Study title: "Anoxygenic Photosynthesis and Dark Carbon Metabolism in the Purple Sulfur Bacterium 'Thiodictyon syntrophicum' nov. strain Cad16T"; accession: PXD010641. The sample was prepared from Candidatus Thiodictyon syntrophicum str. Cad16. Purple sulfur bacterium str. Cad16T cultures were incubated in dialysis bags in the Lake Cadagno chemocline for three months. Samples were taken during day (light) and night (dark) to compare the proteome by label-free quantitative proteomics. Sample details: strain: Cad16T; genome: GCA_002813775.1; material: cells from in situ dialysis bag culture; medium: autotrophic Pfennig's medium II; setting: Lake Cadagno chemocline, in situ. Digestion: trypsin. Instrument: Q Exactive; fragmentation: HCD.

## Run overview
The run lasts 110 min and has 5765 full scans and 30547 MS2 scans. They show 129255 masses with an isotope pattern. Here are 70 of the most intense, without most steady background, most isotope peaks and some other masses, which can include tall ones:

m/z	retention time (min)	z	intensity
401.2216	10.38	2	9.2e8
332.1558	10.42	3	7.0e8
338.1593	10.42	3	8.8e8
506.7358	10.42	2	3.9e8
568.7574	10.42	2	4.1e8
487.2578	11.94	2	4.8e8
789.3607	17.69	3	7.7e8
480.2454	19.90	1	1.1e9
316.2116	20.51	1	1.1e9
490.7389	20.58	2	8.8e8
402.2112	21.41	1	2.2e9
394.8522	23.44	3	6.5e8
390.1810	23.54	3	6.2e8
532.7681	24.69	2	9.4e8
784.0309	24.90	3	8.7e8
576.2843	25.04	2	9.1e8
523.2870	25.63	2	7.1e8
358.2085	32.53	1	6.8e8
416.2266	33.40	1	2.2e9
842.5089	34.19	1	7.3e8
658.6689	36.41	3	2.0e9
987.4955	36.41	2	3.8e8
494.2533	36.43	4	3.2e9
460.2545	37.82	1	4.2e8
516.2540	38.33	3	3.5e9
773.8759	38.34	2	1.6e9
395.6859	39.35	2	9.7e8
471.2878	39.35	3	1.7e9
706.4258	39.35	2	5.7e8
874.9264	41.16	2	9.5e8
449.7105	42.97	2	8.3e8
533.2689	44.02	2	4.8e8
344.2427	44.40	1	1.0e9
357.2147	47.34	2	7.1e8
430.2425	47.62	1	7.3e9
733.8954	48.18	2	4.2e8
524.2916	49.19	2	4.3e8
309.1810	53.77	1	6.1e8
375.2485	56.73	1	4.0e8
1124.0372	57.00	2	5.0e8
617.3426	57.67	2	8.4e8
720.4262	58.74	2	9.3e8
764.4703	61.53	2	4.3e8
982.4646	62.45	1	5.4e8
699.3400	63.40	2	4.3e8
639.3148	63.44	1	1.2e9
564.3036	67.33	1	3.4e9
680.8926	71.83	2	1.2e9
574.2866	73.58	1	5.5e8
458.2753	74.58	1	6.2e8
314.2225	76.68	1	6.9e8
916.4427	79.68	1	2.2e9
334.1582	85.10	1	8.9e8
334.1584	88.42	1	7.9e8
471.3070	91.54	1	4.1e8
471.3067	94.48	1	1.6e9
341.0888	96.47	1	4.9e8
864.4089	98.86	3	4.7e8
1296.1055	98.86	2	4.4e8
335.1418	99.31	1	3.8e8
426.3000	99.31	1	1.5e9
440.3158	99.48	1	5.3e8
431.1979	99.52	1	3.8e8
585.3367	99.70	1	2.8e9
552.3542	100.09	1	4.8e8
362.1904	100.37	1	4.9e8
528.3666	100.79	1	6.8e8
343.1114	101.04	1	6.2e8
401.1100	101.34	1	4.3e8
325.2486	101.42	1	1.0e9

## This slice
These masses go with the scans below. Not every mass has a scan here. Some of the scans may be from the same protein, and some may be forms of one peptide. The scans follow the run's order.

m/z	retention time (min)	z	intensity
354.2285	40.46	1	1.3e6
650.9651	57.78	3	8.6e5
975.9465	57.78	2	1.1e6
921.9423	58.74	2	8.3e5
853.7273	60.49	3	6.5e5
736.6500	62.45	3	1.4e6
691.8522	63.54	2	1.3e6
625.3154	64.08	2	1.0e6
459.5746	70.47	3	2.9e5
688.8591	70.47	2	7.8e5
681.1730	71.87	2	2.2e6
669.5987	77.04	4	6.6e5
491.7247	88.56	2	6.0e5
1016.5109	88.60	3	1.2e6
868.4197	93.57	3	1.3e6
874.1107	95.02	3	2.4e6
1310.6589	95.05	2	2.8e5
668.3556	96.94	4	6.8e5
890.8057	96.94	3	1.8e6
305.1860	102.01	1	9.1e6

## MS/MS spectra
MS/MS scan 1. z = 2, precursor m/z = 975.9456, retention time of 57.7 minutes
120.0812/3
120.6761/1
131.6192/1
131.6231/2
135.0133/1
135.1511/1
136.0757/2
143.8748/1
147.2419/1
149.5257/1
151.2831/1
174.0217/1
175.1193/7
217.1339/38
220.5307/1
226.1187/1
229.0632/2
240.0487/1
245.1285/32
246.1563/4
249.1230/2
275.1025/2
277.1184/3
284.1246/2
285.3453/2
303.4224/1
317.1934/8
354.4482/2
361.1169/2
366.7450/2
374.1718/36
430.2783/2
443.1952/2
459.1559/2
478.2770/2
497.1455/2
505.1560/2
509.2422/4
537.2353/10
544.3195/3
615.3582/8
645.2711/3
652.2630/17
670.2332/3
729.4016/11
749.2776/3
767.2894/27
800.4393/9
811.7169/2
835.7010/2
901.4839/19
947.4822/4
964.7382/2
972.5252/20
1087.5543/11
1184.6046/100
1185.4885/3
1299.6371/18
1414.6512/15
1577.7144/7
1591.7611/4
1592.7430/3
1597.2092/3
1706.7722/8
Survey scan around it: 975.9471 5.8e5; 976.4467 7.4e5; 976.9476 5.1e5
Peak labels: 175.1193 y1 +R, 246.1563 y2 +A, 317.1934 y3 +A, 430.2783 y4 +L, 544.3195 y5 +N, 615.3582 y6 +A, 729.4016 y7 +N, 800.4393 y8 +A, 901.4839 y9 +T, 972.5252 y10 +A, 1087.5543 y11 +D, 1184.6046 y12 +P, 1299.6371 y13 +D, 1414.6512 y14 +D, 1577.7144 y15 +Y, 1706.7722 y16 +E, 245.1285 b2 +PF, 374.1718 b3 +E, 537.2353 b4 +Y, 652.2630 b5 +D, 767.2894 b6 +D, 749.2776 b6-H2O, 217.1339 a2, 509.2422 a4, 249.1230 internal-FE-CO, 277.1184 internal-FE, 284.1246 internal-PDA, 120.0812 immonium F, 136.0757 immonium Y
Assignment: PFEYDDPDATANANLAAR
Certainty: firm
Lower-ranked matches: nothing close
From: EvpB family type VI secretion protein (THSYN_32550, A0A2K8UJH5, Candidatus Thiodictyon)

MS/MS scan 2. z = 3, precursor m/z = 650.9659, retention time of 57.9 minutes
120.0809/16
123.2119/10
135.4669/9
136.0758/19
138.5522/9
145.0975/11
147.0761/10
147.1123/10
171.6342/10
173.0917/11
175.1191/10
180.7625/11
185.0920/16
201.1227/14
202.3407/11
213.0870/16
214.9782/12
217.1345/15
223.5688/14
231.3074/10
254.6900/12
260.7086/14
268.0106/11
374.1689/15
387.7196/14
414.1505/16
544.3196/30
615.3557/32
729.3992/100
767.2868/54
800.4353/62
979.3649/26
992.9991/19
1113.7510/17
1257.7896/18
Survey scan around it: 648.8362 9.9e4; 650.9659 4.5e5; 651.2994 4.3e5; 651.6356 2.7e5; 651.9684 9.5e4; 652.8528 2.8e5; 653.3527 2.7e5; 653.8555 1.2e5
Same neutral mass as scan 1, at another charge and at about the same time. Recurring here: that scan's b3, b6, y1, y5, y6, y7 and y8.
Peak labels: 175.1191 y1 +R, 544.3196 y5, 615.3557 y6 +A, 729.3992 y7 +N, 800.4353 y8 +A, 374.1689 b3 +PFE, 767.2868 b6 +YDD, 979.3649 b8 +PD, 217.1345 a2, 145.0975 internal-AT-CO, 173.0917 internal-AT, 185.0920 internal-DP-CO, 213.0870 internal-DP, 120.0809 immonium F, 136.0758 immonium Y
Assignment: PFEYDDPDATANANLAAR
Certainty: good
Lower-ranked matches: nothing close
From: EvpB family type VI secretion protein (THSYN_32550, A0A2K8UJH5, Candidatus Thiodictyon)

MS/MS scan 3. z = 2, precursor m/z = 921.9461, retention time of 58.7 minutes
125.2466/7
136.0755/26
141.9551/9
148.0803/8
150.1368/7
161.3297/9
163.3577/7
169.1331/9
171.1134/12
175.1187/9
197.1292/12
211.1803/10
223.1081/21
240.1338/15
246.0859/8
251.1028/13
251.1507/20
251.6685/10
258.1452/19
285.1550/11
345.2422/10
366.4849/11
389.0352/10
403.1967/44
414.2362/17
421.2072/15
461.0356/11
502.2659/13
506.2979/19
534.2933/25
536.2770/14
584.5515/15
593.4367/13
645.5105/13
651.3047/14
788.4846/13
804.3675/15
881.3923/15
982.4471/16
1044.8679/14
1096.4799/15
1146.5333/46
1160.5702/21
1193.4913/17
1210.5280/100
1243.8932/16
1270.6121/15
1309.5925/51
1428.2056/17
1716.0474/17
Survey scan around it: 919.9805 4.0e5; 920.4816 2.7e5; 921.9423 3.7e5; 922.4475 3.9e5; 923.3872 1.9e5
Peak labels: 536.2770 y4, 651.3047 y5 +D, 881.3923 y7 +ET, 982.4471 y8 +T, 1096.4799 y9 +N, 1210.5280 y10 +N, 1309.5925 y11 +V, 171.1134 b2 +GL, 258.1452 b3 +S, 421.2072 b4 +Y, 534.2933 b5 +L, 1146.5333 y10-CH4SO, 1193.4913 y10-NH3, 240.1338 b3-H2O, 403.1967 b4-H2O, 506.2979 a5, 223.1081 internal-SY-CO, 251.1028 internal-SY, 136.0755 immonium Y
Assignment: GLSYLVNNTETDEM[+15.9949]LK
Certainty: firm
Lower-ranked matches: nothing close
From: EvpB family type VI secretion protein (THSYN_32550, A0A2K8UJH5, Candidatus Thiodictyon)

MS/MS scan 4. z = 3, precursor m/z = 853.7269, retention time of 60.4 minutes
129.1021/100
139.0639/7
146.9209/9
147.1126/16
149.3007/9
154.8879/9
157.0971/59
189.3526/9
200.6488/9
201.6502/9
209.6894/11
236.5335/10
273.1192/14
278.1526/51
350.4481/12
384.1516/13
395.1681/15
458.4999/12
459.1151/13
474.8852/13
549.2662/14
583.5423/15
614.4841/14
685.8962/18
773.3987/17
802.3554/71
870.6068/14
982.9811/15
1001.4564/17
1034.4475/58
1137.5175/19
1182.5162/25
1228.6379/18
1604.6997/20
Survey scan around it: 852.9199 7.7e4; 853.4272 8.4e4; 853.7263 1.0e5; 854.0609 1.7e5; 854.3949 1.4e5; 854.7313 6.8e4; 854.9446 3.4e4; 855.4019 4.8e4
Peak labels: 147.1126 y1 +K, 278.1526 y2 +M, 549.2662 y5 +GVD, 1034.4475 y10, 802.3554 y15^2, 1001.4564 y19^2, 1137.5175 y23^2, 157.0971 b2 +GV, 129.1021 a2, 273.1192 internal-SGGA
Assignment: GVESGGAVEGLPSHTFPTDDGGVDMK
Certainty: good
Lower-ranked matches: nothing close
From: EvpB family type VI secretion protein (THSYN_32550, A0A2K8UJH5, Candidatus Thiodictyon)

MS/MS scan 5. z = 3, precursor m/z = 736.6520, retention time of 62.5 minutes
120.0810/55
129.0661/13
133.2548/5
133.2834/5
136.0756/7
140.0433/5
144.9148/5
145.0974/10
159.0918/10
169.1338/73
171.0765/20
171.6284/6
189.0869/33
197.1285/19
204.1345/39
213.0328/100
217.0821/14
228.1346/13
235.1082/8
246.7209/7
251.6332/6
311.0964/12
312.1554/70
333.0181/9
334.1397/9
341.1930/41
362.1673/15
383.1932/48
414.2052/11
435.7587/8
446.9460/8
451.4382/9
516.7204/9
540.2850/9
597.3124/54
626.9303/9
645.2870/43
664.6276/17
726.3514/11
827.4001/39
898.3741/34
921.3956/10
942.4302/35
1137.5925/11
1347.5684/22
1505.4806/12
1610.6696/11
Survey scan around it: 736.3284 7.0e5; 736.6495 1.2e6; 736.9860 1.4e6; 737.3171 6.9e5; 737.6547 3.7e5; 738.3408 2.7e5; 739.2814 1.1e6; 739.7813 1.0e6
Peak labels: 204.1345 y2 +GK, 341.1930 y3 +H, 540.2850 y5 +AQ, 597.3124 y6 +G, 726.3514 y7 +E, 827.4001 y8 +T, 414.2052 y8^2, 942.4302 y9 +D, 1347.5684 y12 +FEE, 898.3741 y16^2, 664.6276 y18^3 +PV, 217.0821 b2 +TD, 189.0869 a2, 312.1554 internal-DPV, 334.1397 internal-DAF, 383.1932 internal-PVDA, 645.2870 internal-PVDAFD, 120.0810 immonium F
Assignment: TDPVDAFDFEEDTEGAQHGK
Certainty: firm
Lower-ranked matches: nothing close
From: EvpB family type VI secretion protein (THSYN_32550, A0A2K8UJH5, Candidatus Thiodictyon)

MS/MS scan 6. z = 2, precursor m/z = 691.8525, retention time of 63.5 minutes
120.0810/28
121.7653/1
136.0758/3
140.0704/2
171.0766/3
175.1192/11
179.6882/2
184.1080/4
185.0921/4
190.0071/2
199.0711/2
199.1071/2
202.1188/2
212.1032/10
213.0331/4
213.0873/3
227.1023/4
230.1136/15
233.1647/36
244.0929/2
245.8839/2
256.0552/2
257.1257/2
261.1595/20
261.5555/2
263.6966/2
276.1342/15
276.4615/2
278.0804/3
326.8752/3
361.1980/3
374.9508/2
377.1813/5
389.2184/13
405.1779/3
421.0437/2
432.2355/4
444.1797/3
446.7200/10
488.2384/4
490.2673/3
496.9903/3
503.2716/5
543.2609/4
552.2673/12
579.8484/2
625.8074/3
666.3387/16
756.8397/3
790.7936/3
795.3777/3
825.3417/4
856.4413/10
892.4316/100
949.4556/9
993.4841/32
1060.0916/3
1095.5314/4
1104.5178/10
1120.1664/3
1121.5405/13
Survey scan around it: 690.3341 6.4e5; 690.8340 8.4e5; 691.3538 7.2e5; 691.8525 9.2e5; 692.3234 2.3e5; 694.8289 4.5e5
Peak labels: 175.1192 y1 +R, 361.1980 y2 +W, 432.2355 y3 +A, 503.2716 y4 +A, 666.3387 y5 +Y, 795.3777 y6 +E, 892.4316 y7 +P, 446.7200 y7^2, 993.4841 y8 +T, 1121.5405 y9 +Q, 261.1595 b2 +IF, 389.2184 b3 +Q, 490.2673 b4 +T, 488.2384 y8-H2O^2, 1104.5178 y9-NH3, 552.2673 y9-H2O^2, 625.8074 y10-H2O^2, 233.1647 a2, 199.1071 internal-TP, 202.1188 internal-QT-CO, 212.1032 internal-QT-H2O, 227.1023 internal-PE, 230.1136 internal-QT, 276.1342 internal-FQ, 377.1813 internal-FQT, 120.0810 immonium F, 136.0758 immonium Y
Assignment: IFQTPEYAAWR with an M+1 precursor
Certainty: firm
Lower-ranked matches: nothing close
From: EvpB family type VI secretion protein (THSYN_32550, A0A2K8UJH5, Candidatus Thiodictyon)

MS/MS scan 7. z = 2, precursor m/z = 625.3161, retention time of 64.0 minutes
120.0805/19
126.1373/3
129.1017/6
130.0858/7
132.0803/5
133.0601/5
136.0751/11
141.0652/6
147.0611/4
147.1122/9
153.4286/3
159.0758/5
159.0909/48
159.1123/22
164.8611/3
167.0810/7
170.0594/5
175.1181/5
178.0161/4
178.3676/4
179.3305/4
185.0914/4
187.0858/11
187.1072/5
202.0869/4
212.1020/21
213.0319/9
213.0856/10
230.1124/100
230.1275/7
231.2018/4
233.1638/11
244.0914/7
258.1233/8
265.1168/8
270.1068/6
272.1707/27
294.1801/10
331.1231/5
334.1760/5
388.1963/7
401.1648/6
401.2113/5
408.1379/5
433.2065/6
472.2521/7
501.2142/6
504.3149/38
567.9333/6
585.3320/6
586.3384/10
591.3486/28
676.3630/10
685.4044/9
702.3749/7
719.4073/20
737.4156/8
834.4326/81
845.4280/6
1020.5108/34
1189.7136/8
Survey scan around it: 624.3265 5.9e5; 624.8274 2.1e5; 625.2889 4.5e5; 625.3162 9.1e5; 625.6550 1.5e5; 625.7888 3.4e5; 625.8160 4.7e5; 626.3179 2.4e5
Peak labels: 147.1122 y1 +K, 294.1801 y2 +F, 504.3149 y4 +PL, 591.3486 y5 +S, 719.4073 y6 +Q, 834.4326 y7 +D, 1020.5108 y8 +W, 159.0758 b2 +GT, 230.1124 b3 +A, 129.1017 y1-H2O, 130.0858 y1-NH3, 702.3749 y6-NH3, 141.0652 b2-H2O, 212.1020 b3-H2O, 167.0810 internal-SP-H2O, 185.0914 internal-SP, 230.1275 internal-AW-CO, 244.0914 internal-DQ, 258.1233 internal-AW, 331.1231 internal-DQS, 120.0805 immonium F, 159.0909 immonium W
Assignment: GTAWDQSPLFK
Certainty: firm
Lower-ranked matches: nothing close
From: EvpB family type VI secretion protein (THSYN_32550, A0A2K8UJH5, Candidatus Thiodictyon)

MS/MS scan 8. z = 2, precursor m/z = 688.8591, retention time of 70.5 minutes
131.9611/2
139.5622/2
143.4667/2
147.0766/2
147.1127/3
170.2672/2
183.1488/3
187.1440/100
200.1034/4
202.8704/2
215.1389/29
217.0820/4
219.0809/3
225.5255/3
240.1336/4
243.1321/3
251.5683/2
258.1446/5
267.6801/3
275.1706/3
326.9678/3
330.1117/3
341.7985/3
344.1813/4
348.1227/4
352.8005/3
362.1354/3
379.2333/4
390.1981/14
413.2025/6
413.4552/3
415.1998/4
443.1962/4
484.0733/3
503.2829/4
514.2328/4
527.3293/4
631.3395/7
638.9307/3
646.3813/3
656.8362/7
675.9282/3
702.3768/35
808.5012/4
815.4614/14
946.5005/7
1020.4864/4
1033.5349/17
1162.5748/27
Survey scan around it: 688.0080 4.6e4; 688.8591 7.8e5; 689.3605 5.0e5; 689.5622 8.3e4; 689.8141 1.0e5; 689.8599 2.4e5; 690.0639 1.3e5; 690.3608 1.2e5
Peak labels: 147.1127 y1 +K, 275.1706 y2 +Q, 390.1981 y3 +D, 503.2829 y4 +I, 631.3395 y5 +Q, 702.3768 y6 +A, 815.4614 y7 +I, 946.5005 y8 +M, 1033.5349 y9 +S, 1162.5748 y10 +E, 215.1389 b2 +TI, 344.1813 b3 +E, 258.1446 y2-NH3, 413.2025 b4-H2O, 187.1440 a2, 200.1034 internal-AQ, 217.0820 internal-ES, 219.0809 internal-SM, 243.1321 internal-IE, 330.1117 internal-ESM-H2O, 348.1227 internal-ESM
Assignment: TIESMIAQIDQK
Certainty: firm
Lower-ranked matches: nothing close
From: EvpB family type VI secretion protein (THSYN_32550, A0A2K8UJH5, Candidatus Thiodictyon)

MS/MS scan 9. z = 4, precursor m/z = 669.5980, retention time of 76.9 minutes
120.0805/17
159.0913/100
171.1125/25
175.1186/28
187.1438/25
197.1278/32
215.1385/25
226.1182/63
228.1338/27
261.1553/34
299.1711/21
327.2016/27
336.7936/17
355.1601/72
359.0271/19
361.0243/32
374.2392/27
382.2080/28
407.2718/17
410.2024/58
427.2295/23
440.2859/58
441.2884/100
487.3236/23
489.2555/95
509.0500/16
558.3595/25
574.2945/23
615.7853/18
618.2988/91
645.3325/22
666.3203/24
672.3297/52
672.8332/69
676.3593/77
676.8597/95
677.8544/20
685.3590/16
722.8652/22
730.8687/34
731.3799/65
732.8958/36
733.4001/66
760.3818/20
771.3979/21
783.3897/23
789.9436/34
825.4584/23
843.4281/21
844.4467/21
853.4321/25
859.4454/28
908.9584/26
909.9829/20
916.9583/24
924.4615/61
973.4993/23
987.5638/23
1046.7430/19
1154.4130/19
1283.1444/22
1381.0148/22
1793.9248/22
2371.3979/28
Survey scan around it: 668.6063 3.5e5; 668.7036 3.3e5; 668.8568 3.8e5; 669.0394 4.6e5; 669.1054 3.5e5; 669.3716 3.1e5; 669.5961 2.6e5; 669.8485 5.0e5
Peak labels: 175.1186 y1 +R, 489.2555 y4 +GAW, 618.2988 y5 +E, 731.3799 y6 +L, 859.4454 y7 +Q, 215.1385 b2 +LT, 685.3590 b6, 771.3979 b13^2, 908.9584 b15^2 +FQ, 197.1278 b2-H2O, 187.1438 a2, 327.2016 internal-VNL, 440.2859 internal-VNLI, 120.0805 immonium F, 159.0913 immonium W
Assignment: LTEQVNLILHHQDFQQLEGAWR
Certainty: good
Lower-ranked matches: nothing close
From: EvpB family type VI secretion protein (THSYN_32550, A0A2K8UJH5, Candidatus Thiodictyon)

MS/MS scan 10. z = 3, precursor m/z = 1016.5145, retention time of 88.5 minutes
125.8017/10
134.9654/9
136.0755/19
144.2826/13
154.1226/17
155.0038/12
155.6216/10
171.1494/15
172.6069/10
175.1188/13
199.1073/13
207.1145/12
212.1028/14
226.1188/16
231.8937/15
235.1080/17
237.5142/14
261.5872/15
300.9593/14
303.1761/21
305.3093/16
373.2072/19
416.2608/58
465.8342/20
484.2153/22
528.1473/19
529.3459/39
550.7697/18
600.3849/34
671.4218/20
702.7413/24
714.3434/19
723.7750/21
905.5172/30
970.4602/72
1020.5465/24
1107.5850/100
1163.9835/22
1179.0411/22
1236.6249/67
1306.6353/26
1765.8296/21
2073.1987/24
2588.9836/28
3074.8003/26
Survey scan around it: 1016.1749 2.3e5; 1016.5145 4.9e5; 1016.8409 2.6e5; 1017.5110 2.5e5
Peak labels: 175.1188 y1 +R, 303.1761 y2 +Q, 416.2608 y3 +L, 529.3459 y4 +L, 600.3849 y5 +A, 671.4218 y6 +A, 905.5172 y8 +SF, 1020.5465 y9 +D, 1107.5850 y10 +S, 1236.6249 y11 +E, 714.3434 b7, 970.4602 b10 +AGQ, 226.1188 b3-H2O, 207.1145 internal-SF-CO, 235.1080 internal-SF
Assignment: AATDIQNAGQPQTQTATLESDSFAALLQR with an M+1 precursor
Certainty: good
Lower-ranked matches: nothing close
From: EvpB family type VI secretion protein (THSYN_32550, A0A2K8UJH5, Candidatus Thiodictyon)

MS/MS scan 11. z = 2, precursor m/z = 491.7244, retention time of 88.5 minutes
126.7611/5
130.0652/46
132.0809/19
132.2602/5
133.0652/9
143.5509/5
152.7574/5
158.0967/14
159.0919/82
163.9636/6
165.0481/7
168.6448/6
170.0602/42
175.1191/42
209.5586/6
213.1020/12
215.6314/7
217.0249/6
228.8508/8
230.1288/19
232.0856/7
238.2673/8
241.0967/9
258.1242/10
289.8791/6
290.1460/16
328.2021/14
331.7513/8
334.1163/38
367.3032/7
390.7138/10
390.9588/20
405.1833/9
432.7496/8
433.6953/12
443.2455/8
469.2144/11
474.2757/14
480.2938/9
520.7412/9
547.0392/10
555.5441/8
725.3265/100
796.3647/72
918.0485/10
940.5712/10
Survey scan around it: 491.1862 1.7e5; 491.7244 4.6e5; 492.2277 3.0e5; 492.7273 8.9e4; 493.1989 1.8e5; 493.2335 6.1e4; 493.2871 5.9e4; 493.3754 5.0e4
Peak labels: no assignments
Assignment: unidentified

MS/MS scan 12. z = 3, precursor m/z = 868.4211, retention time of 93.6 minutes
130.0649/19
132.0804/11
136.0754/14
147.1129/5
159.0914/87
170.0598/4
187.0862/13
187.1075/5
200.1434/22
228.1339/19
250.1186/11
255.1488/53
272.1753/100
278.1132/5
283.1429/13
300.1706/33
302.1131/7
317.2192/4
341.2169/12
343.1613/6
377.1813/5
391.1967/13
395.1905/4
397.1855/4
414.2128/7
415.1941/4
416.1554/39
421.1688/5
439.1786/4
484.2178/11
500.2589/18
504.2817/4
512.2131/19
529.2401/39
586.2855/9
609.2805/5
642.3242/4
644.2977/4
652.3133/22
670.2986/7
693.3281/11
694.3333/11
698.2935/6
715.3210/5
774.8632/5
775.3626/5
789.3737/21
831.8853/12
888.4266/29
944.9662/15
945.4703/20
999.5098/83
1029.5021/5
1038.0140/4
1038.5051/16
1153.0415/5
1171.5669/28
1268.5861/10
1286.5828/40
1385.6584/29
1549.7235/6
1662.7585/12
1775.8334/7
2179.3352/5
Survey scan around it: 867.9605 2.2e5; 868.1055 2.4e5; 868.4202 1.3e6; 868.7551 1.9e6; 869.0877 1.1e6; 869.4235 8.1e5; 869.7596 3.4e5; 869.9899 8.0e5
Peak labels: 147.1129 y1 +K, 283.1429 y5^2, 652.3133 y6 +S, 789.3737 y7 +H, 395.1905 y7^2, 999.5098 y9 +PL, 500.2589 y9^2, 1171.5669 y11 +GD, 586.2855 y11^2, 1286.5828 y12 +D, 1385.6584 y13 +V, 693.3281 y13^2, 774.8632 y14^2 +Y, 1662.7585 y15 +N, 831.8853 y15^2, 1775.8334 y16 +L, 888.4266 y16^2, 944.9662 y17^2 +I, 1038.0140 y18^2 +W, 300.1706 b2 +WL, 414.2128 b3 +N, 529.2401 b4 +D, 715.3210 b5 +W, 1268.5861 y12-H2O, 1029.5021 y18-NH3^2, 397.1855 b3-NH3, 512.2131 b4-NH3, 698.2935 b5-NH3, 1038.5051 b8-NH3, 272.1753 a2, 228.1339 internal-LN, 250.1186 internal-NY-CO, 278.1132 internal-NY, 302.1131 internal-DW, 341.2169 internal-ILN, 343.1613 internal-LND, 377.1813 internal-NYV, 391.1967 internal-LNY, 415.1941 internal-DWI, 416.1554 internal-NDW, 504.2817 internal-ILNY, 136.0754 immonium Y, 159.0914 immonium W, 775.3626 y14^2 13C, 945.4703 y17^2 13C
Assignment: WLNDWILNYVDGDPLHSSETTK
Certainty: firm
Lower-ranked matches: nothing close
From: EvpB family type VI secretion protein (THSYN_32550, A0A2K8UJH5, Candidatus Thiodictyon)

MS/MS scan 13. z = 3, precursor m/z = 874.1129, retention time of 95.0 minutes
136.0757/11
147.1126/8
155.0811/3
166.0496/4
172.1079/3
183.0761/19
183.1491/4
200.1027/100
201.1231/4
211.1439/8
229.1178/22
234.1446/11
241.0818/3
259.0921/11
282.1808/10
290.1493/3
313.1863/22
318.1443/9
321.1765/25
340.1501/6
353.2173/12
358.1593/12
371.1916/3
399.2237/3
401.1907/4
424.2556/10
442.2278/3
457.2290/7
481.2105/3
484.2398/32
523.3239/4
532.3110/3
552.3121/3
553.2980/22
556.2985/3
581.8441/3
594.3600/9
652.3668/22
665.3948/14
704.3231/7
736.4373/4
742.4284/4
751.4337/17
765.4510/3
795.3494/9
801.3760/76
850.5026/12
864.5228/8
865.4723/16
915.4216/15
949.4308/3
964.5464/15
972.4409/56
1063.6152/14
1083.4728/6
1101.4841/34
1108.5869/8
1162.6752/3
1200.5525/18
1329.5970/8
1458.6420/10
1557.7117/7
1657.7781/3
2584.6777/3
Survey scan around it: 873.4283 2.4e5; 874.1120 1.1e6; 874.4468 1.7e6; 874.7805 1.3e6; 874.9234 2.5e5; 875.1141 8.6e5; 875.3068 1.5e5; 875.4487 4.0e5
Peak labels: 147.1126 y1 +K, 234.1446 y2 +S, 321.1765 y3 +S, 484.2398 y4 +Y, 704.3231 y6 +GY, 801.3760 y7 +P, 401.1907 y7^2, 915.4216 y8 +N, 972.4409 y9 +G, 1101.4841 y10 +E, 1200.5525 y11 +V, 1329.5970 y12 +E, 1458.6420 y13 +E, 1557.7117 y14 +V, 200.1027 b2 +AQ, 313.1863 b3 +L, 523.3239 b5 +PL, 594.3600 b6 +A, 665.3948 b7 +A, 736.4373 b8 +A, 865.4723 b9 +E, 964.5464 b10 +V, 1063.6152 b11 +V, 1162.6752 b12 +V, 1083.4728 y10-H2O, 183.0761 b2-NH3, 172.1079 a2, 155.0811 internal-PG, 183.1491 internal-LP-CO, 201.1231 internal-EV-CO, 211.1439 internal-LP, 229.1178 internal-EV, 241.0818 internal-EE-H2O, 259.0921 internal-EE, 282.1808 internal-PLA, 318.1443 internal-PGY, 340.1501 internal-VEE-H2O, 353.2173 internal-PLAA, 358.1593 internal-VEE, 371.1916 internal-AAEV, 399.2237 internal-AEVV, 424.2556 internal-PLAAA, 457.2290 internal-VVEE, 481.2105 internal-PGYY, 553.2980 internal-PLAAAE, 136.0757 immonium Y
Assignment: AQLPLAAAEVVVEEVEGNPGYYSSK
Certainty: firm
Lower-ranked matches: nothing close
From: EvpB family type VI secretion protein (THSYN_32550, A0A2K8UJH5, Candidatus Thiodictyon)

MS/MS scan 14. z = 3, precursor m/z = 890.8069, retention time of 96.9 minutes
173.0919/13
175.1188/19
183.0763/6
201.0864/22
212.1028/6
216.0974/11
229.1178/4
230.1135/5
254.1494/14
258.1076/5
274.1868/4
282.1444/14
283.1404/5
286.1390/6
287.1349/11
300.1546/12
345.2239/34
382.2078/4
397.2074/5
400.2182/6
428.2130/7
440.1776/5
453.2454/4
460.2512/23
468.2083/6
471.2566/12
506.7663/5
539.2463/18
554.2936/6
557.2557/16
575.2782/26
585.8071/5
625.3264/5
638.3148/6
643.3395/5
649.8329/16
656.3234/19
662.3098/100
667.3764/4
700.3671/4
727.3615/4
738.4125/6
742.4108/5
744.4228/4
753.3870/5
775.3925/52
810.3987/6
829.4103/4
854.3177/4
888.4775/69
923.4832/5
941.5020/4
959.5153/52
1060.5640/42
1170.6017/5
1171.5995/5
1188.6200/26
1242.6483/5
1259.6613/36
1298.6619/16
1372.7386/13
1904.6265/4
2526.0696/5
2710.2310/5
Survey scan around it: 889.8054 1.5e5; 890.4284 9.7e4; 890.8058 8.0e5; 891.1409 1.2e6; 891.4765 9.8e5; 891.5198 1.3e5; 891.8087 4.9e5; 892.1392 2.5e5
Peak labels: 175.1188 y1 +R, 274.1868 y2 +V, 345.2239 y3 +A, 460.2512 y4 +D, 575.2782 y5 +D, 662.3098 y6 +S, 775.3925 y7 +I, 888.4775 y8 +L, 959.5153 y9 +A, 1060.5640 y10 +T, 1188.6200 y11 +Q, 1259.6613 y12 +A, 1372.7386 y13 +L, 201.0864 b2 +EA, 300.1546 b3 +V, 557.2557 b6 +EGA, 656.3234 b7 +V, 727.3615 b8 +A, 1298.6619 b14, 471.2566 y9-H2O^2, 1170.6017 y11-H2O, 1171.5995 y11-NH3, 585.8071 y11-H2O^2, 183.0763 b2-H2O, 282.1444 b3-H2O, 468.2083 b5-H2O, 539.2463 b6-H2O, 638.3148 b7-H2O, 810.3987 b9-H2O, 923.4832 b10-H2O, 173.0919 a2, 212.1028 internal-QT-H2O, 216.0974 internal-SQ, 229.1178 internal-VE, 230.1135 internal-QT, 258.1076 internal-EGA, 286.1390 internal-VEG, 287.1349 internal-ASQ, 400.2182 internal-LASQ
Assignment: EAVEGAVATLASQALAQTALISDDAVR
Certainty: firm
Lower-ranked matches: nothing close
From: EvpB family type VI secretion protein (THSYN_32550, A0A2K8UJH5, Candidatus Thiodictyon)

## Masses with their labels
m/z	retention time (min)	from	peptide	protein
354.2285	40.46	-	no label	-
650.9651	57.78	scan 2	PFEYDDPDATANANLAAR	EvpB family type VI secretion protein (A0A2K8UJH5)
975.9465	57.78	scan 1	PFEYDDPDATANANLAAR	EvpB family type VI secretion protein (A0A2K8UJH5)
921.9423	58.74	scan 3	GLSYLVNNTETDEM[+15.9949]LK	EvpB family type VI secretion protein (A0A2K8UJH5)
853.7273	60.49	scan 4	GVESGGAVEGLPSHTFPTDDGGVDMK	EvpB family type VI secretion protein (A0A2K8UJH5)
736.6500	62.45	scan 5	TDPVDAFDFEEDTEGAQHGK	EvpB family type VI secretion protein (A0A2K8UJH5)
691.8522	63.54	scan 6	IFQTPEYAAWR with an M+1 precursor	EvpB family type VI secretion protein (A0A2K8UJH5)
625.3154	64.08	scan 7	GTAWDQSPLFK	EvpB family type VI secretion protein (A0A2K8UJH5)
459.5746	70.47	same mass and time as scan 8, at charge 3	TIESMIAQIDQK	EvpB family type VI secretion protein (A0A2K8UJH5)
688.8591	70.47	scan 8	TIESMIAQIDQK	EvpB family type VI secretion protein (A0A2K8UJH5)
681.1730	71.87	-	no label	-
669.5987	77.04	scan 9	LTEQVNLILHHQDFQQLEGAWR	EvpB family type VI secretion protein (A0A2K8UJH5)
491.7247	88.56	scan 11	no label	-
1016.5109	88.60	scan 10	AATDIQNAGQPQTQTATLESDSFAALLQR with an M+1 precursor	EvpB family type VI secretion protein (A0A2K8UJH5)
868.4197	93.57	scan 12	WLNDWILNYVDGDPLHSSETTK	EvpB family type VI secretion protein (A0A2K8UJH5)
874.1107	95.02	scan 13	AQLPLAAAEVVVEEVEGNPGYYSSK	EvpB family type VI secretion protein (A0A2K8UJH5)
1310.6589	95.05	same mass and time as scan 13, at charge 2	AQLPLAAAEVVVEEVEGNPGYYSSK	EvpB family type VI secretion protein (A0A2K8UJH5)
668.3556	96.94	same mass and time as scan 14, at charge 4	EAVEGAVATLASQALAQTALISDDAVR	EvpB family type VI secretion protein (A0A2K8UJH5)
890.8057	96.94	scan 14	EAVEGAVATLASQALAQTALISDDAVR	EvpB family type VI secretion protein (A0A2K8UJH5)
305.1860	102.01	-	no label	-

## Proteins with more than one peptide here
- Scans 1, 2, 3, 4, 5, 6, 7, 8, 9, 10, 12, 13 and 14: 12 peptides of EvpB family type VI secretion protein (THSYN_32550, A0A2K8UJH5, Candidatus Thiodictyon). These scans cover residues 2-30, 41-117, 137-147, 221-231, 259-278, 307-332, 375-392 and 426-472 of its 500 residues.